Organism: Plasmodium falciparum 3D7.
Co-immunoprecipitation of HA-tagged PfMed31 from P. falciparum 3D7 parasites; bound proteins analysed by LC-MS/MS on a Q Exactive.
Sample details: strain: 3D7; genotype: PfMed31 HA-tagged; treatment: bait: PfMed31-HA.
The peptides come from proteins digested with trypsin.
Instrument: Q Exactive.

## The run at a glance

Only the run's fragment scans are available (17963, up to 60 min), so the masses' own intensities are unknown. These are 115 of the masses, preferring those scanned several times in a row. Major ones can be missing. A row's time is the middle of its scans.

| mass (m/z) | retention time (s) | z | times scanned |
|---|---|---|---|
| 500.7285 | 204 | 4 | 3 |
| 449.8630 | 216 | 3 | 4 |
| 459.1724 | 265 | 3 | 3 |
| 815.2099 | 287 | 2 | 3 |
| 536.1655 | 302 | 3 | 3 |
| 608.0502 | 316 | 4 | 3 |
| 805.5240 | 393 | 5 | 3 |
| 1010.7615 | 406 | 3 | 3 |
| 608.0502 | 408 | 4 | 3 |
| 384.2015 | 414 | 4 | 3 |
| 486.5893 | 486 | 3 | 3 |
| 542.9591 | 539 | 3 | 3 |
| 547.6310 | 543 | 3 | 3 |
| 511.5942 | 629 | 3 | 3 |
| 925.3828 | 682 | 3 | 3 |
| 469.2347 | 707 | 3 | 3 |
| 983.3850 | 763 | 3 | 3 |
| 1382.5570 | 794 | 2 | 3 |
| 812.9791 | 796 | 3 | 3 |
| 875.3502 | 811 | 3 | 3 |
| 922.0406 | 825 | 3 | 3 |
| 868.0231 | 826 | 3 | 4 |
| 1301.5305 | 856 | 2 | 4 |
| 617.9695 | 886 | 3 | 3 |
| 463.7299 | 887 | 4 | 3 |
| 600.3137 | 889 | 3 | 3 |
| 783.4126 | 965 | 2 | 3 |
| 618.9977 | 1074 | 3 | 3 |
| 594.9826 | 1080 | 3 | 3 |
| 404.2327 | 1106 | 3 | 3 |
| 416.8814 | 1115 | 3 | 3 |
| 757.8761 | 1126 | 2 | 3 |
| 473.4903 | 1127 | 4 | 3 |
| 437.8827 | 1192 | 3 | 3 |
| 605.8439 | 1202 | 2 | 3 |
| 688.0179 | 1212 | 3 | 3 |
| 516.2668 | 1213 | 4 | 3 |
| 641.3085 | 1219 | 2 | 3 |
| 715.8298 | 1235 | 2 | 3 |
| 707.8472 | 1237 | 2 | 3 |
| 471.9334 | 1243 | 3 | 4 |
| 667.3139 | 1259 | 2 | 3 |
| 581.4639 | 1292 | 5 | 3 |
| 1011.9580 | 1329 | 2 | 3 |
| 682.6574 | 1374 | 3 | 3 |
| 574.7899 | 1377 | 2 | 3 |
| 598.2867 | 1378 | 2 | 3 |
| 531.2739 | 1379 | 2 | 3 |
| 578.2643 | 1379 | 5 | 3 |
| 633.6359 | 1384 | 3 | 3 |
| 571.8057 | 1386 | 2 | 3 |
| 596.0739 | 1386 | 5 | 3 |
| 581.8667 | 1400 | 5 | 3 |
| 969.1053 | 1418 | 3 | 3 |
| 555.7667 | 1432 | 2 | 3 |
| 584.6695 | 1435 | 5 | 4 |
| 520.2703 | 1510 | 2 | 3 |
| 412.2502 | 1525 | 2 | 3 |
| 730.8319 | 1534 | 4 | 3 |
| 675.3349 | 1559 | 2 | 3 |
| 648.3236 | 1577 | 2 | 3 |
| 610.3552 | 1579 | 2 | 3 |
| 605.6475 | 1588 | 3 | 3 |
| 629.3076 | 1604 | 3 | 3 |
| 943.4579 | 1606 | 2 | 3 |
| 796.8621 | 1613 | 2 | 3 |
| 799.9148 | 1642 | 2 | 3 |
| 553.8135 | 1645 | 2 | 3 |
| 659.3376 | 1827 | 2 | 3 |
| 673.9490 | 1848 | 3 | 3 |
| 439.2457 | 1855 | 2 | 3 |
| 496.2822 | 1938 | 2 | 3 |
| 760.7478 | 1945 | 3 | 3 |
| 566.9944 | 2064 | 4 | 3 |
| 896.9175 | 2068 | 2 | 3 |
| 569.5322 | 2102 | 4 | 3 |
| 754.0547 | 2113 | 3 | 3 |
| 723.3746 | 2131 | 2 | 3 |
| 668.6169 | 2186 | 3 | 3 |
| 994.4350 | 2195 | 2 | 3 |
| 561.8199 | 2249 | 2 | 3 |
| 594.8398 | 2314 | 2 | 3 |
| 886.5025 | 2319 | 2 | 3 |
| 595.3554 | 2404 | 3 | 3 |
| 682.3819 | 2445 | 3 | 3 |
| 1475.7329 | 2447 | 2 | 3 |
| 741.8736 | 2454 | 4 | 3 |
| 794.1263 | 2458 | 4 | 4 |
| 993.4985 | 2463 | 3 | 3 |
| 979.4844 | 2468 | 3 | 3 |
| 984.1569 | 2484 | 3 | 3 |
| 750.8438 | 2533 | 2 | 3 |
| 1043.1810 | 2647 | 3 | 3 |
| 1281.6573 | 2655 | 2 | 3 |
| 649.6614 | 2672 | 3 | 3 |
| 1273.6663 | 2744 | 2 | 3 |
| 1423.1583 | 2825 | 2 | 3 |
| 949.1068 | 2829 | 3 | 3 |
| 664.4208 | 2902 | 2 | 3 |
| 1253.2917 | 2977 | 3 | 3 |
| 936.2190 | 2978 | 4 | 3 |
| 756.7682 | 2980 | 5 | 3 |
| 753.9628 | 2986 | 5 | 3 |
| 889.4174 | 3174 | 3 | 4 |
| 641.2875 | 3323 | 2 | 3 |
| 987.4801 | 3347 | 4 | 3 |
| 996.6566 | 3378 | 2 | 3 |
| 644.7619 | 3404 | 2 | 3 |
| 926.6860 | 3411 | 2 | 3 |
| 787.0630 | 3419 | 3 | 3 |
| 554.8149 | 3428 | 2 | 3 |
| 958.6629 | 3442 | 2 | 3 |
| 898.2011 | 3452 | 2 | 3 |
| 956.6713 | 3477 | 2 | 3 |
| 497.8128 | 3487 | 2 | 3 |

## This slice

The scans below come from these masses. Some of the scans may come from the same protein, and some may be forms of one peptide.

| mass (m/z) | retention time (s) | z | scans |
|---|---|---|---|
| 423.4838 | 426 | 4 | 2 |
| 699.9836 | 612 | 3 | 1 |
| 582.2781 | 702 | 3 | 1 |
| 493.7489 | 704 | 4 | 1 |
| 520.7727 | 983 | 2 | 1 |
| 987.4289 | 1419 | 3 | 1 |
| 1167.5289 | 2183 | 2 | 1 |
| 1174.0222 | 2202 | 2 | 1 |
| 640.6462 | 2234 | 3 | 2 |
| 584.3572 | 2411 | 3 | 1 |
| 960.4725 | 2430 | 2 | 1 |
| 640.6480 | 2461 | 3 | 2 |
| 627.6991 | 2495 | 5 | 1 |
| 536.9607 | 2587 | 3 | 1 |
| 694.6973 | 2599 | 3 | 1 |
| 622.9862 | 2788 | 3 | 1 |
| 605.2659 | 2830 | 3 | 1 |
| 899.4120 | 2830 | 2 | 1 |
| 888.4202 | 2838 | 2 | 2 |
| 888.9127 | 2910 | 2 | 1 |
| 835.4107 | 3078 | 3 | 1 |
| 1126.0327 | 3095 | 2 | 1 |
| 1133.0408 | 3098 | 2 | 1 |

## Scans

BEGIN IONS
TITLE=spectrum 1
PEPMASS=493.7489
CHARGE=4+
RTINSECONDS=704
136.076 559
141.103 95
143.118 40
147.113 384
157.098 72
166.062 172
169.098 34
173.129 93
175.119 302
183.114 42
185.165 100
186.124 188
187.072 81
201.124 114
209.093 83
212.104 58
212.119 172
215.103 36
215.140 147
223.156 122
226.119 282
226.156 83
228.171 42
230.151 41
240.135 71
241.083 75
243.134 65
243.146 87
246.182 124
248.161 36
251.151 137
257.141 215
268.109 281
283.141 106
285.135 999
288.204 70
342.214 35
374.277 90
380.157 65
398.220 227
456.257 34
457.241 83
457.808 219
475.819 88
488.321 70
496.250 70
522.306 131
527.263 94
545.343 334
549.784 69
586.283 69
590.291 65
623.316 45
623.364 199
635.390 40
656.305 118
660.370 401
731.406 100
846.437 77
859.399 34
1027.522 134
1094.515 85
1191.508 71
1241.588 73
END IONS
Leading candidate: FHIEEEGKGVDAN(+0.98)GNKVK (0.99)
Protein: Phosphoglycerate kinase (PGK, P27362)
Fragment ions: 147.11: y1; 228.17: y2-H2O; 243.15: internal GKG; 246.18: y2; 257.14: a2; 285.14: b2; 342.21: internal NKV; 374.28: y3; 398.22: b3; 488.32: y4; 527.26: b4; 545.34: y5; 656.31: b5; 660.37: y6; 731.41: y7; 846.44: y8; 1241.59: b11

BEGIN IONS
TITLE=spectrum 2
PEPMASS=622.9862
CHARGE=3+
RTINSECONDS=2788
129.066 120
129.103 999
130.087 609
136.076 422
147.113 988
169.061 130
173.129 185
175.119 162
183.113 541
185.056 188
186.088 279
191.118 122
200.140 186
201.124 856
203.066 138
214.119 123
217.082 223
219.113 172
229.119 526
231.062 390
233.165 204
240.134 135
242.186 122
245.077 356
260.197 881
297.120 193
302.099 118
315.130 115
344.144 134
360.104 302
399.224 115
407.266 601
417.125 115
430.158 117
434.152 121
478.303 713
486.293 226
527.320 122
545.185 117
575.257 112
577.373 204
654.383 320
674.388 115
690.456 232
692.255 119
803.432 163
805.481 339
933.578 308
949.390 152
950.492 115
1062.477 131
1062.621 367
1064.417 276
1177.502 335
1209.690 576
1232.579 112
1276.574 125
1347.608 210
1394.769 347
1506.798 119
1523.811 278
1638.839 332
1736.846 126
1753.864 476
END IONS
Leading candidate: IDDEGQFEKDLVAFLK (0.99)
Protein: Nucleoplasmin-like domain-containing protein (PF3D7_0813300, C0H4U4)
Fragment ions: 129.10: y1-H2O; 130.09: y1-NH3; 147.11: y1; 186.09: internal GQ; 191.12: internal AF-CO; 201.12: a2; 203.07: internal DD-CO; 217.08: internal DE-CO; 219.11: internal AF; 229.12: b2; 231.06: internal DD; 242.19: y2-H2O; 245.08: internal DE; 260.20: y2; 297.12: internal EGQ-H2O; 302.10: internal DEG; 315.13: internal EGQ; 344.14: b3; 360.10: internal DDE; 399.22: internal DLVA; 407.27: y3; 417.13: internal DDEG; 430.16: internal DEGQ; 478.30: y4; 577.37: y5; 690.46: y6; 805.48: y7; 933.58: y8; 1062.48: b9; 1062.62: y9; 1177.50: b10; 1209.69: y10; 1394.77: y12; 1506.80: y13-NH3; 1523.81: y13; 1638.84: y14; 1736.85: y15-NH3; 1753.86: y15

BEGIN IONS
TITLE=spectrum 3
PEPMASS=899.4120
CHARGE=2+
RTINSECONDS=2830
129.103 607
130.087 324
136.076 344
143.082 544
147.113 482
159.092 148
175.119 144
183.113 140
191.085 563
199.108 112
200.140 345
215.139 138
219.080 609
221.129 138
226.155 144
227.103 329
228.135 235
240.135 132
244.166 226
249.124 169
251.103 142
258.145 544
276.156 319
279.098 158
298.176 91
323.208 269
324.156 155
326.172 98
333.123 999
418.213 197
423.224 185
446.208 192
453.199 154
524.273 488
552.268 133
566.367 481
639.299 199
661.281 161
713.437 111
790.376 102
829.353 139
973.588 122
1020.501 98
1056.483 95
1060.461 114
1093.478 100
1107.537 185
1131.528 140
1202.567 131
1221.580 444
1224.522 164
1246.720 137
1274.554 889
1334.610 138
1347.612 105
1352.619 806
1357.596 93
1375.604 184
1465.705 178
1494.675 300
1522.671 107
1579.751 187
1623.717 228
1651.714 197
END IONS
Leading candidate: SMNIMNSFLVDTFEK with a sodium ion in place of a proton (+21.982 Da) (unlocalised) (0.90)
Protein: Histone H2B (PF3D7_1105100, Q8IIV1)
Fragment ions: 129.10: y1-H2O; 130.09: y1-NH3; 147.11: y1; 191.09: a2; 200.14: internal NI-CO; 219.08: b2; 221.13: internal TF-CO; 228.14: internal NI; 249.12: internal TF; 258.15: y2-H2O; 276.16: y2; 333.12: b3; 418.21: a4; 423.22: y3; 446.21: b4; 524.27: y4; 661.28: y5; 790.38: y13++; 1020.50: y8; 1107.54: y9; 1221.58: y10; 1274.55: b11; 1334.61: y11-H2O; 1347.61: a12; 1352.62: y11; 1357.60: b12-H2O; 1375.60: b12; 1465.71: y12; 1494.68: a13; 1522.67: b13; 1579.75: y13; 1623.72: a14; 1651.71: b14

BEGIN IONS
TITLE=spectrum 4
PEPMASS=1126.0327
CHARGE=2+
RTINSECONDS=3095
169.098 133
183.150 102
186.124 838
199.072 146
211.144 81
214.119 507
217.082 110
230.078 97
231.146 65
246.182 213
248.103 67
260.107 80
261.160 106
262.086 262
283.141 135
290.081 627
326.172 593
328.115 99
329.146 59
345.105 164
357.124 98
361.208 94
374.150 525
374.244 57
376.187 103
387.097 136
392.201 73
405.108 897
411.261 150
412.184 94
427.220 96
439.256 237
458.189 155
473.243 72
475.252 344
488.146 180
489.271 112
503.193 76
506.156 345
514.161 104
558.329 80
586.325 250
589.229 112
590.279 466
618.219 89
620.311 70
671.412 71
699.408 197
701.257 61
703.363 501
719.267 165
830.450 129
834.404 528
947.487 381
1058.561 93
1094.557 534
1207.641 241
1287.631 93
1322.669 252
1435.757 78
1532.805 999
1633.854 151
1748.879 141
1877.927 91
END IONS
Leading candidate: NVC(+57.02)EDTPLDIFLMLDNDVK (0.99)
Protein: Nucleoplasmin-like domain-containing protein (PF3D7_0813300, C0H4U4)
Fragment ions: 183.15: internal PL-CO; 186.12: a2; 199.07: internal DT-H2O; 211.14: internal PL; 214.12: b2; 217.08: internal DT; 230.08: internal DN; 246.18: y2; 260.11: internal VC(+57.02); 261.16: internal IF; 262.09: internal C(+57.02)E-CO; 290.08: internal C(+57.02)E; 326.17: internal PLD; 329.15: internal NDV; 345.11: internal DND; 357.12: b3-NH3; 361.21: y3; 374.15: b3; 374.24: internal IFL; 376.19: internal DIF; 387.10: internal C(+57.02)ED-H2O; 392.20: internal FLM; 405.11: internal C(+57.02)ED; 427.22: internal DTPL; 439.26: internal PLDI; 458.19: internal LDND; 473.24: internal LMLD; 475.25: y4; 489.27: internal LDIF; 503.19: b4; 506.16: internal C(+57.02)EDT; 586.33: internal PLDIF; 590.28: y5; 618.22: b5; 699.41: internal PLDIFL; 701.26: b6-H2O; 703.36: y6; 719.27: b6; 834.40: y7; 947.49: y8; 1094.56: y9; 1207.64: y10; 1322.67: y11; 1435.76: y12; 1532.81: y13; 1633.85: y14; 1748.88: y15; 1877.93: y16

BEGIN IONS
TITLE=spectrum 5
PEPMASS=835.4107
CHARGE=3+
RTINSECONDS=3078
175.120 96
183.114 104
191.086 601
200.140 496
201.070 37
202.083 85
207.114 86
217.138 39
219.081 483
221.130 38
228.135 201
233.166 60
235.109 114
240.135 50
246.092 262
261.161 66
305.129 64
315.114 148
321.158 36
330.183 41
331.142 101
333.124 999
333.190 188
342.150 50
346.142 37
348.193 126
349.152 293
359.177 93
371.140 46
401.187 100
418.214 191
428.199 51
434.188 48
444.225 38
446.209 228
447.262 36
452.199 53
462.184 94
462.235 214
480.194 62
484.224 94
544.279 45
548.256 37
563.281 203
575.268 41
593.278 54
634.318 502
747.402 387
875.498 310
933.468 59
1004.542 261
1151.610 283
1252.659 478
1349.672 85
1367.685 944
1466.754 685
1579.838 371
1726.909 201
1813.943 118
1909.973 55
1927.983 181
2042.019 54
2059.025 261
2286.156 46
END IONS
Compared with scan 3, this peptide measures about 706.40 Da heavier. Recurring here: that scan's b2, b3 and b4. Shifted by that mass: that scan's y5 to 1367.69 (y12 here), y8 to 1726.91 (y15 here), y9 to 1813.94 (y16 here), y10 to 1927.98 (y17 here), y11 to 2059.03 (y18 here).
Leading candidate: SMNIMNSFLVDTFEKIATEASR (0.99)
Protein: Histone H2B (PF3D7_1105100, Q8IIV1)
Fragment ions: 175.12: y1; 191.09: a2; 200.14: internal NI-CO; 201.07: b2-H2O; 202.08: internal NS; 207.11: internal SF-CO; 219.08: b2; 228.14: internal NI; 233.17: internal FL-CO; 235.11: internal SF; 246.09: internal MN; 261.16: internal FL; 305.13: a3; 315.11: b3-H2O; 330.18: internal SFL-H2O; 331.14: internal NSF-H2O; 333.12: b3; 333.19: y3; 348.19: internal SFL; 349.15: internal NSF; 359.18: internal MNI; 418.21: a4; 428.20: b4-H2O; 444.23: y4-H2O; 446.21: b4; 447.26: internal SFLV; 462.24: y4; 480.19: internal MNSF; 563.28: y5; 634.32: y6; 747.40: y7; 875.50: y8; 1004.54: y9; 1151.61: y10; 1252.66: y11; 1349.67: y12-H2O; 1367.69: y12; 1466.75: y13; 1579.84: y14; 1726.91: y15; 1813.94: y16; 1909.97: y17-H2O; 1927.98: y17; 2059.03: y18; 2286.16: y20

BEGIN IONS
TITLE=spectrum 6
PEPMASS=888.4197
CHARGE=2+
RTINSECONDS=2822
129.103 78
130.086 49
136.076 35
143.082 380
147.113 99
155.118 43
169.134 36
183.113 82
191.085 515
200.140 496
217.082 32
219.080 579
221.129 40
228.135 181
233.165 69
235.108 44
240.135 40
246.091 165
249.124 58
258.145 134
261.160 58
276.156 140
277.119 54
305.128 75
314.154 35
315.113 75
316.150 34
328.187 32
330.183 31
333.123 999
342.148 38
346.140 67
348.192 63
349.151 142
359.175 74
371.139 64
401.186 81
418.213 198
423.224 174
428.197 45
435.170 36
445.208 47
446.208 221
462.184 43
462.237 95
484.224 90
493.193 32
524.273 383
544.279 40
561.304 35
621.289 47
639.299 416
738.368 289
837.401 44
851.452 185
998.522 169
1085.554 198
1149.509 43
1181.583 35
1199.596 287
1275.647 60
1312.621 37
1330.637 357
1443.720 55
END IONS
Against scan 3, the neutral mass is about 21.98 Da lighter. Shared peaks include that scan's b2, b3, b4, y1, y2, y3 and y4. Moved by the same mass: scan 3's y5 to 639.30, y8 to 998.52, y9 to 1085.55, y10 to 1199.60, y11 to 1330.64.
Leading candidate: SMNIMNSFLVDTFEK (0.99)
Protein: Histone H2B (PF3D7_1105100, Q8IIV1)
Fragment ions: 129.10: y1-H2O; 130.09: y1-NH3; 147.11: y1; 191.09: a2; 200.14: internal NI-CO; 217.08: internal DT; 219.08: b2; 221.13: internal TF-CO; 228.14: internal NI; 233.17: internal FL-CO; 235.11: internal SF; 246.09: internal MN; 249.12: internal TF; 258.15: y2-H2O; 261.16: internal FL; 276.16: y2; 277.12: internal FE; 305.13: a3; 315.11: b3-H2O; 316.15: internal VDT; 328.19: internal LVD; 330.18: internal SFL-H2O; 333.12: b3; 348.19: internal SFL; 349.15: internal NSF; 359.18: internal MNI; 418.21: a4; 423.22: y3; 428.20: b4-H2O; 446.21: b4; 462.24: internal NSFL; 493.19: internal DTFE; 524.27: y4; 621.29: y5-H2O; 639.30: y5; 738.37: y6; 851.45: y7; 998.52: y8; 1085.55: y9; 1181.58: y10-H2O; 1199.60: y10; 1312.62: y11-H2O; 1330.64: y11; 1443.72: y12

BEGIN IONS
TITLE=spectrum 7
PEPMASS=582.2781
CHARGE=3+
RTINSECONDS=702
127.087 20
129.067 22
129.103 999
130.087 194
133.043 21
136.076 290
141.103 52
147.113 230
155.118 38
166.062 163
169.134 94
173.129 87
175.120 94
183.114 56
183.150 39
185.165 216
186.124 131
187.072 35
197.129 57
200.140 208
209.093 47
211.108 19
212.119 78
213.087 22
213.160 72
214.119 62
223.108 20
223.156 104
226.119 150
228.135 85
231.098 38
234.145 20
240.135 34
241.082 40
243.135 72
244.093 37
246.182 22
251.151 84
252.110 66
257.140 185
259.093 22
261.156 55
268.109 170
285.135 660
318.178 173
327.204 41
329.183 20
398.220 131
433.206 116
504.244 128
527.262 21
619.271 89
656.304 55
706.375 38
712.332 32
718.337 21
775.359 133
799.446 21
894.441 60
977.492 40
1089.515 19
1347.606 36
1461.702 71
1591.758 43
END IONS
Against scan 1, the neutral mass is about 227.15 Da lighter. Recurring here: scan 1's b2, b3, b4, b5 and y1. Shifted by that mass: that scan's y6 to 433.21 (y4 here), y7 to 504.24 (y5 here), y8 to 619.27 (y6 here).
Leading candidate: FHIEEEGKGVDAN(+0.98)GNK (0.99)
Protein: Phosphoglycerate kinase (PGK, P27362)
Fragment ions: 129.10: y1-H2O; 130.09: y1-NH3; 147.11: y1; 244.09: internal AN(+0.98)G; 257.14: a2; 261.16: y2; 285.14: b2; 318.18: y3; 398.22: b3; 433.21: y4; 504.24: y5; 527.26: b4; 619.27: y6; 656.30: b5; 718.34: y7; 775.36: y8; 1089.52: y11; 1347.61: y13

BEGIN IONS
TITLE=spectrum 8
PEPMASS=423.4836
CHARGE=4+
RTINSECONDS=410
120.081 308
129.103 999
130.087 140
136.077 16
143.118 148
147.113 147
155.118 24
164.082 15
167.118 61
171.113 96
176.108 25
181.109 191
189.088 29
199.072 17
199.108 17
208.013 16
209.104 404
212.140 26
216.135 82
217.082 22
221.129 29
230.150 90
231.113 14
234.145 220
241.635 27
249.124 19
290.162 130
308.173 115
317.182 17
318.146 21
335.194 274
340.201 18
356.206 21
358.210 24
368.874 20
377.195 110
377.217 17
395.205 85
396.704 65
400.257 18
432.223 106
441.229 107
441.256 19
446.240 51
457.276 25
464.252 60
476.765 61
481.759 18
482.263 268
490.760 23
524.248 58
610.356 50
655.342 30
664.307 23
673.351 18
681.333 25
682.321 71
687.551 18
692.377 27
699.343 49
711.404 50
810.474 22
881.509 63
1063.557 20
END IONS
Leading candidate: HAVSEGTKAVTKFTSK (0.99)
Protein: Histone H2B (PF3D7_1105100, Q8IIV1)
Fragment ions: 120.08: Imm-F; 129.10: y1-H2O; 130.09: y1-NH3; 143.12: internal AV-CO; 147.11: y1; 171.11: internal AV; 181.11: a2; 189.09: internal TS; 199.07: internal SE-H2O; 209.10: b2; 212.14: internal TK-H2O; 216.14: y2-H2O; 217.08: internal SE; 221.13: internal FT-CO; 230.15: internal TK; 231.11: internal FT-H2O; 234.15: y2; 241.64: y4++; 249.12: internal FT; 290.16: b3-H2O; 308.17: b3; 317.18: y3-H2O; 335.19: y3; 356.21: y6++; 358.21: internal GTKA; 377.20: b4-H2O; 377.22: internal TKF; 395.21: b4; 396.70: b8-H2O++; 400.26: internal TKAV; 432.22: b9-H2O++; 441.23: b9++; 441.26: y8++; 464.25: y4-H2O; 481.76: b10-H2O++; 482.26: y4; 490.76: b10++; 524.25: b5; 610.36: y5; 664.31: b7-H2O; 682.32: b7; 692.38: y13++; 711.40: y6; 810.47: y7; 881.51: y8; 1063.56: b11-H2O

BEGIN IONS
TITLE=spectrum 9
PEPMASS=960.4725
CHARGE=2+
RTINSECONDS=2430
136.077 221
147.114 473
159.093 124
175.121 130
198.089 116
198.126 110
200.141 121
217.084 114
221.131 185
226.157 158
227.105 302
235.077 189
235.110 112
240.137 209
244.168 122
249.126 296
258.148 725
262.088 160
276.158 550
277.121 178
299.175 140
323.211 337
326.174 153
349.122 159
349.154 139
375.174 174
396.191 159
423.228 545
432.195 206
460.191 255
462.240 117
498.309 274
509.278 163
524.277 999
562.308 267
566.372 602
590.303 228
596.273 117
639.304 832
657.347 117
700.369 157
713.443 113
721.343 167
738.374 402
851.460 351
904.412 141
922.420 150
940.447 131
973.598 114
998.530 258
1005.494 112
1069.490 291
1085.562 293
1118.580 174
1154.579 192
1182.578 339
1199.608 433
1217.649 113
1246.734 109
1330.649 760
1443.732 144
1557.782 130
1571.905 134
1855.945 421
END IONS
Against scan 6, the neutral mass is about 144.11 Da heavier. Recurring here: that scan's y5, y6, y7, y8, y9, y10, y11 and y12. Moved by the same mass: scan 6's b4 to 590.30 (b5 here).
Leading candidate: KSM(+15.99)NIMNSFLVDTFEK (0.90)
Protein: Histone H2B (PF3D7_1105100, Q8IIV1)
Fragment ions: 147.11: y1; 198.13: b2-H2O; 217.08: internal DT; 221.13: internal TF-CO; 235.08: internal SM(+15.99); 235.11: internal SF; 249.13: internal TF; 258.15: y2-H2O; 262.09: internal M(+15.99)N; 276.16: y2; 277.12: internal FE; 299.18: b3-CH4SO; 349.12: internal SM(+15.99)N; 349.15: internal NSF; 375.17: internal M(+15.99)NI; 423.23: y3; 460.19: b4-NH3; 462.24: internal NSFL; 524.28: y4; 562.31: a5; 590.30: b5; 639.30: y5; 657.35: b6-CH4SO; 721.34: b6; 738.37: y6; 851.46: y7; 904.41: b8-H2O; 922.42: b8; 998.53: y8; 1005.49: b9-CH4SO; 1069.49: b9; 1085.56: y9; 1118.58: b10-CH4SO; 1154.58: a10; 1182.58: b10; 1199.61: y10; 1217.65: b11-CH4SO; 1330.65: y11; 1443.73: y12; 1557.78: y13

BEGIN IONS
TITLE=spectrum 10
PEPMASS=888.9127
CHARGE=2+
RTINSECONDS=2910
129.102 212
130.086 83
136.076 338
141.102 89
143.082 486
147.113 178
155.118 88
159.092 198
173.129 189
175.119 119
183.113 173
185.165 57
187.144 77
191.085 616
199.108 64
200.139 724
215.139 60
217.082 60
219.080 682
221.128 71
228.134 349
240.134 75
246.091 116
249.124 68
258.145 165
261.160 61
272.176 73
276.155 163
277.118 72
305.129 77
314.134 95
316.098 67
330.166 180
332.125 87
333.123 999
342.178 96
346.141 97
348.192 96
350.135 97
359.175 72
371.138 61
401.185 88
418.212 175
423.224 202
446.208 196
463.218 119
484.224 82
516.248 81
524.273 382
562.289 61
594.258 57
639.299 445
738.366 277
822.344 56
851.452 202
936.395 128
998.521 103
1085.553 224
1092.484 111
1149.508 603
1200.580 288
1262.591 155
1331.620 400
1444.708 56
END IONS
Compared with scan 6, the neutral mass is about 0.99 Da heavier. Shared peaks include scan 6's y2, y3, y4, y5, y6, y7, y8 and y9. Shifted by that mass: that scan's y10 to 1200.58, y11 to 1331.62, y12 to 1444.71.
Leading candidate: SMNIMN(+0.98)SFLVDTFEK (0.99)
Protein: Histone H2B (PF3D7_1105100, Q8IIV1)
Fragment ions: 129.10: y1-H2O; 130.09: y1-NH3; 147.11: y1; 191.09: a2; 200.14: internal NI-CO; 217.08: internal DT; 219.08: b2; 221.13: internal TF-CO; 228.13: internal NI; 246.09: internal MN; 249.12: internal TF; 258.15: y2-H2O; 261.16: internal FL; 276.16: y2; 277.12: internal FE; 305.13: a3; 316.10: b3-NH3; 332.13: internal N(+0.98)SF-H2O; 333.12: b3; 348.19: internal SFL; 350.14: internal N(+0.98)SF; 359.18: internal MNI; 418.21: a4; 423.22: y3; 446.21: b4; 463.22: internal N(+0.98)SFL; 524.27: y4; 639.30: y5; 738.37: y6; 851.45: y7; 998.52: y8; 1085.55: y9; 1200.58: y10; 1331.62: y11; 1444.71: y12

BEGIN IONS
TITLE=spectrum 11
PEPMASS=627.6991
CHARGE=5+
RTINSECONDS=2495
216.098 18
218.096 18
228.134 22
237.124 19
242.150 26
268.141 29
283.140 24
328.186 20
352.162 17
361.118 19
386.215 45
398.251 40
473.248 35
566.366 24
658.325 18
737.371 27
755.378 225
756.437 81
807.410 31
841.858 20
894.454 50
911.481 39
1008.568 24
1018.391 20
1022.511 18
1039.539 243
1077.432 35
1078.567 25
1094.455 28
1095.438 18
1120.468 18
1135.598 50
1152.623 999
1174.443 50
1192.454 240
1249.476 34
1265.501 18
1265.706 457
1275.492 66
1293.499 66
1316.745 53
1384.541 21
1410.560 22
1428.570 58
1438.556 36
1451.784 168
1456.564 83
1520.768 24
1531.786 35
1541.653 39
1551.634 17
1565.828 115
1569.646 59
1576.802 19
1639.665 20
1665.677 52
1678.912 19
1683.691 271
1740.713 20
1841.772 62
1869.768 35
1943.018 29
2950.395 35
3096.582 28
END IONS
Leading candidate: unknown

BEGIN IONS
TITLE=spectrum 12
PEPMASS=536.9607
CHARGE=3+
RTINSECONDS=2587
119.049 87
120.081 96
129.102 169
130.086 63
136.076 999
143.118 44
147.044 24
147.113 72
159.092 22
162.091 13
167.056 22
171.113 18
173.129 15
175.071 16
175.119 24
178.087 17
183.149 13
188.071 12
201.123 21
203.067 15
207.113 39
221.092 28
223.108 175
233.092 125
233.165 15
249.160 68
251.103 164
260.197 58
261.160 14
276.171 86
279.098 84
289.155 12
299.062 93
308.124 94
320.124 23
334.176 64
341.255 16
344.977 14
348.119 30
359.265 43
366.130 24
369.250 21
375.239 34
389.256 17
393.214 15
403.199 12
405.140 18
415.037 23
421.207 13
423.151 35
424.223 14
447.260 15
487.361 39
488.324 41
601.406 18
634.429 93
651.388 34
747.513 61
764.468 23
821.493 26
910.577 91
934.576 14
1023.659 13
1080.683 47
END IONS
Leading candidate: YDSYGLYIFKVLK (0.99)
Protein: Histone H2B (PF3D7_1105100, Q8IIV1)
Fragment ions: 120.08: Imm-F; 129.10: y1-H2O; 130.09: y1-NH3; 136.08: Imm-Y; 143.12: internal GL-CO; 147.11: y1; 171.11: internal GL; 175.07: internal DS-CO; 203.07: internal DS; 221.09: internal YG; 233.17: internal IF-CO; 251.10: a2; 260.20: y2; 261.16: internal IF; 276.17: internal FK; 279.10: b2; 308.12: internal SYG; 334.18: internal YGL; 341.26: y3-H2O; 348.12: b3-H2O; 359.27: y3; 366.13: b3; 375.24: internal FKV; 389.26: internal IFK; 421.21: internal SYGL; 423.15: internal DSYG; 424.22: internal YIF; 447.26: internal GLYI; 487.36: y4; 488.32: internal IFKV; 634.43: y5; 747.51: y6; 910.58: y7; 1023.66: y8; 1080.68: y9

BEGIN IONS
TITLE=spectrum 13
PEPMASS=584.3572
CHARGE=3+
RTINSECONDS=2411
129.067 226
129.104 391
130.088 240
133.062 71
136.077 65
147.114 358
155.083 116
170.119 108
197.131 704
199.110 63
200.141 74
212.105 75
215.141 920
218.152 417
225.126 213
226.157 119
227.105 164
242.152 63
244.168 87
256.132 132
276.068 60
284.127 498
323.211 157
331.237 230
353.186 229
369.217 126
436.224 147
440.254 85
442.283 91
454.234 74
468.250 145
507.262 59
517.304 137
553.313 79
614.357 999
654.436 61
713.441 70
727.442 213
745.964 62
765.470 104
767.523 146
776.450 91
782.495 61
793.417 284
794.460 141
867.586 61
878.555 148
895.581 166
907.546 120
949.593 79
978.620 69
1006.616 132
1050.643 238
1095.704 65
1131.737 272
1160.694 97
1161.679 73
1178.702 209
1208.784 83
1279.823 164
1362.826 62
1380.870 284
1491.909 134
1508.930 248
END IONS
Leading candidate: EIQTAIRLVLPGELAK (0.90)
Protein: Histone H2B (PF3D7_1105100, Q8IIV1)
Fragment ions: 129.10: y1-H2O; 130.09: y1-NH3; 147.11: y1; 155.08: internal PG; 200.14: y2-H2O; 215.14: a2; 218.15: y2; 225.13: b2-H2O; 242.15: internal IQ; 284.13: internal PGE; 331.24: y3; 353.19: b3-H2O; 442.28: internal TAIR; 454.23: b4-H2O; 468.25: internal PGELA; 517.30: y5; 614.36: y6; 727.44: y7; 745.96: y14-H2O++; 794.46: b7-H2O; 907.55: b8-H2O; 1006.62: b9-H2O; 1095.70: y10; 1208.78: y11; 1279.82: y12; 1380.87: y13; 1491.91: y14-NH3; 1508.93: y14

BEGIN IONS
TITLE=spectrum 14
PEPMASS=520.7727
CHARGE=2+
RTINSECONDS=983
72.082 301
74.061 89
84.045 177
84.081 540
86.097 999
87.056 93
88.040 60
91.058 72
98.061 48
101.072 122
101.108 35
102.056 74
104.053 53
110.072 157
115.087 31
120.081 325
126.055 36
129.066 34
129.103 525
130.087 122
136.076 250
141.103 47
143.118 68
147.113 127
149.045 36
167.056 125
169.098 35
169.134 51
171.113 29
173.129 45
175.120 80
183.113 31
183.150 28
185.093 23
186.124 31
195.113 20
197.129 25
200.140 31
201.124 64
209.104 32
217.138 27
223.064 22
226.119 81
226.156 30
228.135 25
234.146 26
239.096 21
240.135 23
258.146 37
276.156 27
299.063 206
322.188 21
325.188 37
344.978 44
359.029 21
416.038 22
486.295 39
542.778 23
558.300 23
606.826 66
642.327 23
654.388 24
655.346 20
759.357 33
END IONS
Leading candidate: not identified

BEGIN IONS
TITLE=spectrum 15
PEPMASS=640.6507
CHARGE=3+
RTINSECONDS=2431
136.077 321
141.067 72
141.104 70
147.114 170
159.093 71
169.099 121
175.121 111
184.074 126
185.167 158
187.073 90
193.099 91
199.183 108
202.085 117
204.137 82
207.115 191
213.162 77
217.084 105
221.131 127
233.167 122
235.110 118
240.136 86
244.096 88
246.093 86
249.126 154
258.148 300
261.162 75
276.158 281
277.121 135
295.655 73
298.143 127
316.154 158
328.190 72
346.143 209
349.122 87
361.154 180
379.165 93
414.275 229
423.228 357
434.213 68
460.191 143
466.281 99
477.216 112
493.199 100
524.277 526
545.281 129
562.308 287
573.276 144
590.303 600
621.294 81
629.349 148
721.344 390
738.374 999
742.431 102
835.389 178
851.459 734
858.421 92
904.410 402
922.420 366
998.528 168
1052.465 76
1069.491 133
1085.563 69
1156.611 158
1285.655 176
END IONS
The same neutral mass as scan 9, in a different charge state and at about the same time. The peaks in common include that scan's y1, y2, y3, y4, y6, y7, y8 and y9.
Leading candidate: KSM(+15.99)NIMNSFLVDTFEK (0.90)
Protein: Histone H2B (PF3D7_1105100, Q8IIV1)
Fragment ions: 147.11: y1; 184.07: internal NS-H2O; 185.17: internal LV-CO; 202.09: internal NS; 207.12: internal SF-CO; 213.16: internal LV; 217.08: internal DT; 221.13: internal TF-CO; 233.17: internal FL-CO; 235.11: internal SF; 246.09: internal MN; 249.13: internal TF; 258.15: y2-H2O; 261.16: internal FL; 276.16: y2; 277.12: internal FE; 295.66: b5++; 298.14: internal VDT-H2O; 316.15: internal VDT; 328.19: internal LVD; 346.14: b3-NH3; 349.12: internal SM(+15.99)N; 423.23: y3; 460.19: b4-NH3; 477.22: b4; 493.20: internal DTFE; 524.28: y4; 562.31: a5; 573.28: b5-NH3; 590.30: b5; 621.29: y5-H2O; 721.34: b6; 738.37: y6; 835.39: b7; 851.46: y7; 858.42: b8-CH4SO; 904.41: b8-H2O; 922.42: b8; 998.53: y8; 1052.47: b9-NH3; 1069.49: b9; 1085.56: y9

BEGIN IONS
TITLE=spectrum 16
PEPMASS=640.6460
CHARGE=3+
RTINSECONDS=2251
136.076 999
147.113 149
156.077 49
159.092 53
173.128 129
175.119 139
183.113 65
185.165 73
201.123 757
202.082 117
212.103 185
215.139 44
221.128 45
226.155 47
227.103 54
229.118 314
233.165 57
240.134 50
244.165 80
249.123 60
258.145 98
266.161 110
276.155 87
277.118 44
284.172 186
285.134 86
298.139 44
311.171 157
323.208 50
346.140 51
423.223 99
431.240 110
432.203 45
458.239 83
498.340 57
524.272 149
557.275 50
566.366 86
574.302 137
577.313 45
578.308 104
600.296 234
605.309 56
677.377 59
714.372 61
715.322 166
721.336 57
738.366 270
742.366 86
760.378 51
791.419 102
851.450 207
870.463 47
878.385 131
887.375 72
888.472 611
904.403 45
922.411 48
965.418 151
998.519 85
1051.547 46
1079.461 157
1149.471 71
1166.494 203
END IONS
Same precursor as scan 15, but 3 min earlier. A modification may sit on another residue here, which would move the fragments between the two sites. Shared peaks include scan 15's b8, y1, y2, y3, y4, y6, y7 and y8.
Leading candidate: KSMNIM(+15.99)NSFLVDTFEK (0.99)
Protein: Histone H2B (PF3D7_1105100, Q8IIV1)
Fragment ions: 147.11: y1; 258.15: y2-H2O; 276.16: y2; 423.22: y3; 524.27: y4; 557.28: b5-NH3; 574.30: b5; 600.30: y10++; 721.34: b6; 738.37: y6; 851.45: y7; 904.40: b8-H2O; 922.41: b8; 998.52: y8

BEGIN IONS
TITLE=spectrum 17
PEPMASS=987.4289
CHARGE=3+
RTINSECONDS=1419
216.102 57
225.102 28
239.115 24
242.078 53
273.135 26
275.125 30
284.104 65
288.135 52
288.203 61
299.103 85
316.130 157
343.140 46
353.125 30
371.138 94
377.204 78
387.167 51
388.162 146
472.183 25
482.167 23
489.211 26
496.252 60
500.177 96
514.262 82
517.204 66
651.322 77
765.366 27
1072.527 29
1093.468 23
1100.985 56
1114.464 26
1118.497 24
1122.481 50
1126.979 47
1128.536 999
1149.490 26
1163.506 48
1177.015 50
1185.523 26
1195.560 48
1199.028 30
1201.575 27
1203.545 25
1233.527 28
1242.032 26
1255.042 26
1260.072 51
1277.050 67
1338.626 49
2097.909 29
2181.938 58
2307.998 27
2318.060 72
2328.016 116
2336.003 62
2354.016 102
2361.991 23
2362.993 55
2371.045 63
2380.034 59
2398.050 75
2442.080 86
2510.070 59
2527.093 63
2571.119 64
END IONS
Leading candidate: no peptide assigned

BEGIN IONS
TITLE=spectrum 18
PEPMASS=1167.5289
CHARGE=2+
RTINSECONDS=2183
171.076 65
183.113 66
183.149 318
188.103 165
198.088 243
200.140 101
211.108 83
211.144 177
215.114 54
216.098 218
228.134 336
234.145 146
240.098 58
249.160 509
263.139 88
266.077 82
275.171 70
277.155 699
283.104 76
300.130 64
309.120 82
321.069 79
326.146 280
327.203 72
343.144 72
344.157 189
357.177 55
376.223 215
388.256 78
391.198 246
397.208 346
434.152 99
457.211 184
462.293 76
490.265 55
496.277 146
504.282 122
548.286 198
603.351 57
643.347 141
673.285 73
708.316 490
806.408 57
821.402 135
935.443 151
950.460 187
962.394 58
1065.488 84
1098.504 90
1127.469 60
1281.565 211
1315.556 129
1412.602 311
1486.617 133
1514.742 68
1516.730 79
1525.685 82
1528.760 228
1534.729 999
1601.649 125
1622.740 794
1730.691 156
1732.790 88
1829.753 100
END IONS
Leading candidate: IYVQVEDGNGC(+57.02)YNIC(+57.02)C(+57.02)LQK picked at isotope +1 (0.99)
Protein: Nucleoplasmin-like domain-containing protein (PF3D7_0813300, C0H4U4)
Fragment ions: 249.16: a2; 275.17: y2; 277.16: b2; 327.20: internal VQV; 357.18: internal QVE; 376.22: b3; 388.26: y3; 391.20: internal YVQ; 434.15: internal IC(+57.02)C(+57.02); 490.27: internal YVQV; 504.28: b4; 548.29: y4; 603.35: b5; 708.32: y5; 821.40: y6; 935.44: y7; 1098.50: y8; 1315.56: y10; 1486.62: y12; 1601.65: y13; 1730.69: y14; 1829.75: y15

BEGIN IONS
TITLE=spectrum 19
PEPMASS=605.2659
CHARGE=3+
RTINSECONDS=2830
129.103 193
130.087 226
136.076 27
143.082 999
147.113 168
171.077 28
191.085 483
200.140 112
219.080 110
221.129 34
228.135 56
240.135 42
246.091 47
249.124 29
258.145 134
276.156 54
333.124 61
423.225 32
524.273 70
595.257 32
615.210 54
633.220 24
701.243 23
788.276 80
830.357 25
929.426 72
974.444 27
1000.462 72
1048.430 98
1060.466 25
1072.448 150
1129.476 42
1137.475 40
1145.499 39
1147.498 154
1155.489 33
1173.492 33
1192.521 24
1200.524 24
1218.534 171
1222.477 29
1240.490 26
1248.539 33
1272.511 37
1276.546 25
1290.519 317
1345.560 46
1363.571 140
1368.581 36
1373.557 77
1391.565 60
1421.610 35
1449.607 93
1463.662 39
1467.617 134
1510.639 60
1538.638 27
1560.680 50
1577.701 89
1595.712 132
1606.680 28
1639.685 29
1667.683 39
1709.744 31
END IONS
Compared with scan 6, the neutral mass is about 37.95 Da heavier. Shared peaks include scan 6's b2, b3, y1, y2, y3 and y4. Moved by the same mass: scan 6's y11 to 1368.58.
Leading candidate: SMNIMNSFLVDTFEK plus a calcium ion in place of two protons (+37.947 Da), site not determined (0.90)
Protein: Histone H2B (PF3D7_1105100, Q8IIV1)
Fragment ions: 129.10: y1-H2O; 130.09: y1-NH3; 147.11: y1; 191.09: a2; 219.08: b2; 258.15: y2-H2O; 276.16: y2; 333.12: b3; 423.23: y3; 524.27: y4; 1272.51: b11-H2O; 1290.52: b11; 1363.57: a12; 1368.58: y11; 1373.56: b12-H2O; 1391.57: b12; 1463.66: y12-H2O; 1510.64: a13; 1538.64: b13; 1577.70: y13-H2O; 1595.71: y13; 1639.69: a14; 1667.68: b14

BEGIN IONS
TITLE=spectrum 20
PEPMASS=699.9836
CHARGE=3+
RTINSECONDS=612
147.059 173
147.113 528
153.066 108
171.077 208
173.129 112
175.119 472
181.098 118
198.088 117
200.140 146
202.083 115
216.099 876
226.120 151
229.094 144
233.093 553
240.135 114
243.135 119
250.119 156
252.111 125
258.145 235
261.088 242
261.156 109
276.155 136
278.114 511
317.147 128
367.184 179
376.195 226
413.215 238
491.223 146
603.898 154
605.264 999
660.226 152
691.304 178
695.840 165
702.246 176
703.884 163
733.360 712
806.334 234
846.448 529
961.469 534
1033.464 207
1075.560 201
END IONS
Leading candidate: YNTNTDSNNIDIKNDNSR (0.90)
Protein: Monocarboxylate transporter, putative (PF3D7_0926400, C0H564)
Fragment ions: 175.12: y1; 198.09: internal NT-H2O; 202.08: internal SN; 216.10: internal NT; 229.09: internal NN; 250.12: a2; 261.09: b2-NH3; 278.11: b2; 317.15: internal TNT; 367.18: y6++; 376.20: y3; 491.22: y4; 605.26: y5; 733.36: y6; 846.45: y7; 961.47: y8

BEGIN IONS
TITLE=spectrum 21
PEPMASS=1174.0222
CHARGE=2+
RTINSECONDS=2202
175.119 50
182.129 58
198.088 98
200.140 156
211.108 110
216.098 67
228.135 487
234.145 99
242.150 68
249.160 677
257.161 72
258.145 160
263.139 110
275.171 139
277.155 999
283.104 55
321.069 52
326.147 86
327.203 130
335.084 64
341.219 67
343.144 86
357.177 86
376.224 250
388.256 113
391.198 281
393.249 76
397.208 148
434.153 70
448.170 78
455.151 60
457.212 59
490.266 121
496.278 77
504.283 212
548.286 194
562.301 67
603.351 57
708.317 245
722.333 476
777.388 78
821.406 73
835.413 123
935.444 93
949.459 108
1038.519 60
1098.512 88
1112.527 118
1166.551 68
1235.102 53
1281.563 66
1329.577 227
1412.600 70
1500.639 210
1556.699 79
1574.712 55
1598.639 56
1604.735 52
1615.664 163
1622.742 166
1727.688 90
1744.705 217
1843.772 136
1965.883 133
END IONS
Leading candidate: IYVQVEDGNGC(+71.04)YNIC(+57.02)C(+57.02)LQK (0.75)
Protein: Nucleoplasmin-like domain-containing protein (PF3D7_0813300, C0H4U4), if the peptide is right
Fragment ions: 200.14: internal VQ-CO; 228.14: internal VQ; 242.15: internal LQ; 249.16: a2; 257.16: y2-H2O; 258.15: y2-NH3; 263.14: internal YV; 275.17: y2; 277.16: b2; 321.07: internal C(+57.02)C(+57.02); 327.20: internal VQV; 357.18: internal QVE; 376.22: b3; 388.26: y3; 391.20: internal YVQ; 434.15: internal IC(+57.02)C(+57.02); 490.27: internal YVQV; 504.28: b4; 548.29: y4; 603.35: b5; 708.32: y5; 821.41: y6; 935.44: y7; 1098.51: y8; 1329.58: y10; 1500.64: y12; 1598.64: y13-NH3; 1615.66: y13; 1727.69: y14-NH3; 1744.71: y14; 1843.77: y15

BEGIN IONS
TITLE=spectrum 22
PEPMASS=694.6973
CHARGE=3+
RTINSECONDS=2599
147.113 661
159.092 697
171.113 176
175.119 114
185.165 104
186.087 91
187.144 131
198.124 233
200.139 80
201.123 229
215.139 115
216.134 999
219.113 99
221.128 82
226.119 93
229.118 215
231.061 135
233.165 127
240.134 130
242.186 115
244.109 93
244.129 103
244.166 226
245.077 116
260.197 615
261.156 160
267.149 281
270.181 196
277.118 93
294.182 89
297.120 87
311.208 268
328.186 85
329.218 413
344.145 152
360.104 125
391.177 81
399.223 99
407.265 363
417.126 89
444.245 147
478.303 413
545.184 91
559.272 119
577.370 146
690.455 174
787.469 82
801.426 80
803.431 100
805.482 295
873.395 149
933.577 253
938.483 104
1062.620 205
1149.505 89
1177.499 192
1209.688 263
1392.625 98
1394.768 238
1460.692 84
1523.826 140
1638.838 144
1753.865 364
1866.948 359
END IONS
Against scan 2, the neutral mass is about 215.13 Da heavier. Recurring here: that scan's y6, y7, y8, y9, y10, y12, y14 and y15. Moved by the same mass: that scan's b2 to 444.25 (b4 here), b3 to 559.27 (b5 here), b10 to 1392.63 (b12 here).
Leading candidate: SKIDDEGQFEKDLVAFLK (0.99)
Protein: Nucleoplasmin-like domain-containing protein (PF3D7_0813300, C0H4U4)
Fragment ions: 147.11: y1; 171.11: internal VA; 186.09: internal GQ; 198.12: b2-H2O; 201.12: internal ID-CO; 216.13: b2; 219.11: internal AF; 229.12: internal ID; 231.06: internal DD; 242.19: y2-H2O; 244.13: internal KD; 245.08: internal DE; 260.20: y2; 277.12: internal FE; 311.21: b3-H2O; 328.19: internal DLV; 329.22: b3; 344.15: internal IDD; 360.10: internal DDE; 399.22: internal DLVA; 407.27: y3; 417.13: internal DDEG; 444.25: b4; 478.30: y4; 559.27: b5; 577.37: y5; 690.46: y6; 787.47: y7-H2O; 805.48: y7; 873.40: b8; 933.58: y8; 1062.62: y9; 1149.51: b10; 1209.69: y10; 1392.63: b12; 1394.77: y12; 1638.84: y14; 1753.87: y15; 1866.95: y16

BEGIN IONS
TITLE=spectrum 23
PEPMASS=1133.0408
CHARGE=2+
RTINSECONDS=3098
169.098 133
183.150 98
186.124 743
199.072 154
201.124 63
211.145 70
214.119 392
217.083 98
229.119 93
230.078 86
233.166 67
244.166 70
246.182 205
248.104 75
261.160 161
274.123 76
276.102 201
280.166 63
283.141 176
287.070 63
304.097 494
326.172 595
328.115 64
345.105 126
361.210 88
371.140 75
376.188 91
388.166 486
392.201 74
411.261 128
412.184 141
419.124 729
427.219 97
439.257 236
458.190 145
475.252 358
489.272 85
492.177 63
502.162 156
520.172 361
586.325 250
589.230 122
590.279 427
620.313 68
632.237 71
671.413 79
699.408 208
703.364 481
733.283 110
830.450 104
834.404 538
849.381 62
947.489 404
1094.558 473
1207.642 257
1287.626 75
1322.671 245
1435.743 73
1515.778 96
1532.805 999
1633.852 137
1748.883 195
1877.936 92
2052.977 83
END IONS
Relative to scan 4, the neutral mass is about 14.02 Da heavier. The peaks in common include scan 4's y9, y10, y11, y12, y13, y14, y15 and y16. Moved by the same mass: that scan's b3 to 388.17, b5 to 632.24, b6 to 733.28.
Leading candidate: NVC(+71.04)EDTPLDIFLMLDNDVK (0.90)
Protein: Nucleoplasmin-like domain-containing protein (PF3D7_0813300, C0H4U4)
Fragment ions: 183.15: internal PL-CO; 186.12: a2; 199.07: internal DT-H2O; 201.12: internal LD-CO; 211.15: internal PL; 214.12: b2; 217.08: internal DT; 229.12: internal LD; 230.08: internal DN; 233.17: internal IF-CO; 246.18: y2; 261.16: internal IF; 274.12: internal VC(+71.04); 276.10: internal C(+71.04)E-CO; 304.10: internal C(+71.04)E; 326.17: internal PLD; 345.11: internal DND; 361.21: y3; 371.14: b3-NH3; 376.19: internal DIF; 388.17: b3; 392.20: internal FLM; 419.12: internal C(+71.04)ED; 427.22: internal DTPL; 439.26: internal PLDI; 458.19: internal LDND; 475.25: y4; 489.27: internal LDIF; 520.17: internal C(+71.04)EDT; 586.33: internal PLDIF; 590.28: y5; 632.24: b5; 699.41: internal PLDIFL; 703.36: y6; 733.28: b6; 834.40: y7; 947.49: y8; 1094.56: y9; 1207.64: y10; 1322.67: y11; 1435.74: y12; 1515.78: y13-NH3; 1532.81: y13; 1633.85: y14; 1748.88: y15; 1877.94: y16

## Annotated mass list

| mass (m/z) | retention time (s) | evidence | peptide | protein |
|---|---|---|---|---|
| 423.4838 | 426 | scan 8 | HAVSEGTKAVTKFTSK | Histone H2B (Q8IIV1) |
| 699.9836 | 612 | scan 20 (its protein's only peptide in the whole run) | YNTNTDSNNIDIKNDNSR | Monocarboxylate transporter, putative (C0H564) (rests on one peptide) |
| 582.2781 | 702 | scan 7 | FHIEEEGKGVDAN(+0.98)GNK | PGK |
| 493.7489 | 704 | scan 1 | FHIEEEGKGVDAN(+0.98)GNKVK | PGK |
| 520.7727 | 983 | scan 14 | unlabelled | - |
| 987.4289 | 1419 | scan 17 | unlabelled | - |
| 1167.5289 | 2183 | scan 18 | IYVQVEDGNGC(+57.02)YNIC(+57.02)C(+57.02)LQK picked at isotope +1 | Nucleoplasmin-like domain-containing protein (C0H4U4) |
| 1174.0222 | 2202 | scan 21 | IYVQVEDGNGC(+71.04)YNIC(+57.02)C(+57.02)LQK (uncertain) | Nucleoplasmin-like domain-containing protein (C0H4U4), if the peptide is right |
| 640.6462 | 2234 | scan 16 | KSMNIM(+15.99)NSFLVDTFEK | Histone H2B (Q8IIV1) |
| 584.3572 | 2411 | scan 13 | EIQTAIRLVLPGELAK | Histone H2B (Q8IIV1) |
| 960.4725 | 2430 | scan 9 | KSM(+15.99)NIMNSFLVDTFEK | Histone H2B (Q8IIV1) |
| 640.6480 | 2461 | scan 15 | KSM(+15.99)NIMNSFLVDTFEK | Histone H2B (Q8IIV1) |
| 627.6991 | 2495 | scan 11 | unlabelled | - |
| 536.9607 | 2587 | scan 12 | YDSYGLYIFKVLK | Histone H2B (Q8IIV1) |
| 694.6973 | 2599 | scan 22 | SKIDDEGQFEKDLVAFLK | Nucleoplasmin-like domain-containing protein (C0H4U4) |
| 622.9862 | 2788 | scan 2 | IDDEGQFEKDLVAFLK | Nucleoplasmin-like domain-containing protein (C0H4U4) |
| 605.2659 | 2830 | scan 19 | SMNIMNSFLVDTFEK, carrying a calcium ion in place of two protons (+37.947 Da) at an undetermined site | Histone H2B (Q8IIV1) |
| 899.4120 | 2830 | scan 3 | SMNIMNSFLVDTFEK + a sodium ion in place of a proton (+21.982 Da) (site open) | Histone H2B (Q8IIV1) |
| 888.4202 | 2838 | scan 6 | SMNIMNSFLVDTFEK | Histone H2B (Q8IIV1) |
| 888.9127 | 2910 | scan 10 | SMNIMN(+0.98)SFLVDTFEK | Histone H2B (Q8IIV1) |
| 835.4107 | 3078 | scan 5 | SMNIMNSFLVDTFEKIATEASR | Histone H2B (Q8IIV1) |
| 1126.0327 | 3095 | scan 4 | NVC(+57.02)EDTPLDIFLMLDNDVK | Nucleoplasmin-like domain-containing protein (C0H4U4) |
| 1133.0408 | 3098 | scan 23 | NVC(+71.04)EDTPLDIFLMLDNDVK | Nucleoplasmin-like domain-containing protein (C0H4U4) |

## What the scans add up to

- Scans 1 and 7: 2 peptides of Phosphoglycerate kinase (PGK, P27362). These scans cover residues 123-140 of its 416 residues.
- Scans 2, 4, 18, 22 and 23: 4 peptides of Nucleoplasmin-like domain-containing protein (PF3D7_0813300, C0H4U4). These scans cover residues 40-77 and 252-269 of its 315 residues. Scan 21 may belong here too.
- Scans 3, 5, 6, 8, 9, 10, 12, 13, 15, 16 and 19: 6 peptides of Histone H2B (PF3D7_1105100, Q8IIV1). These scans cover residues 27-39, 50-72 and 86-117 of its 117 residues.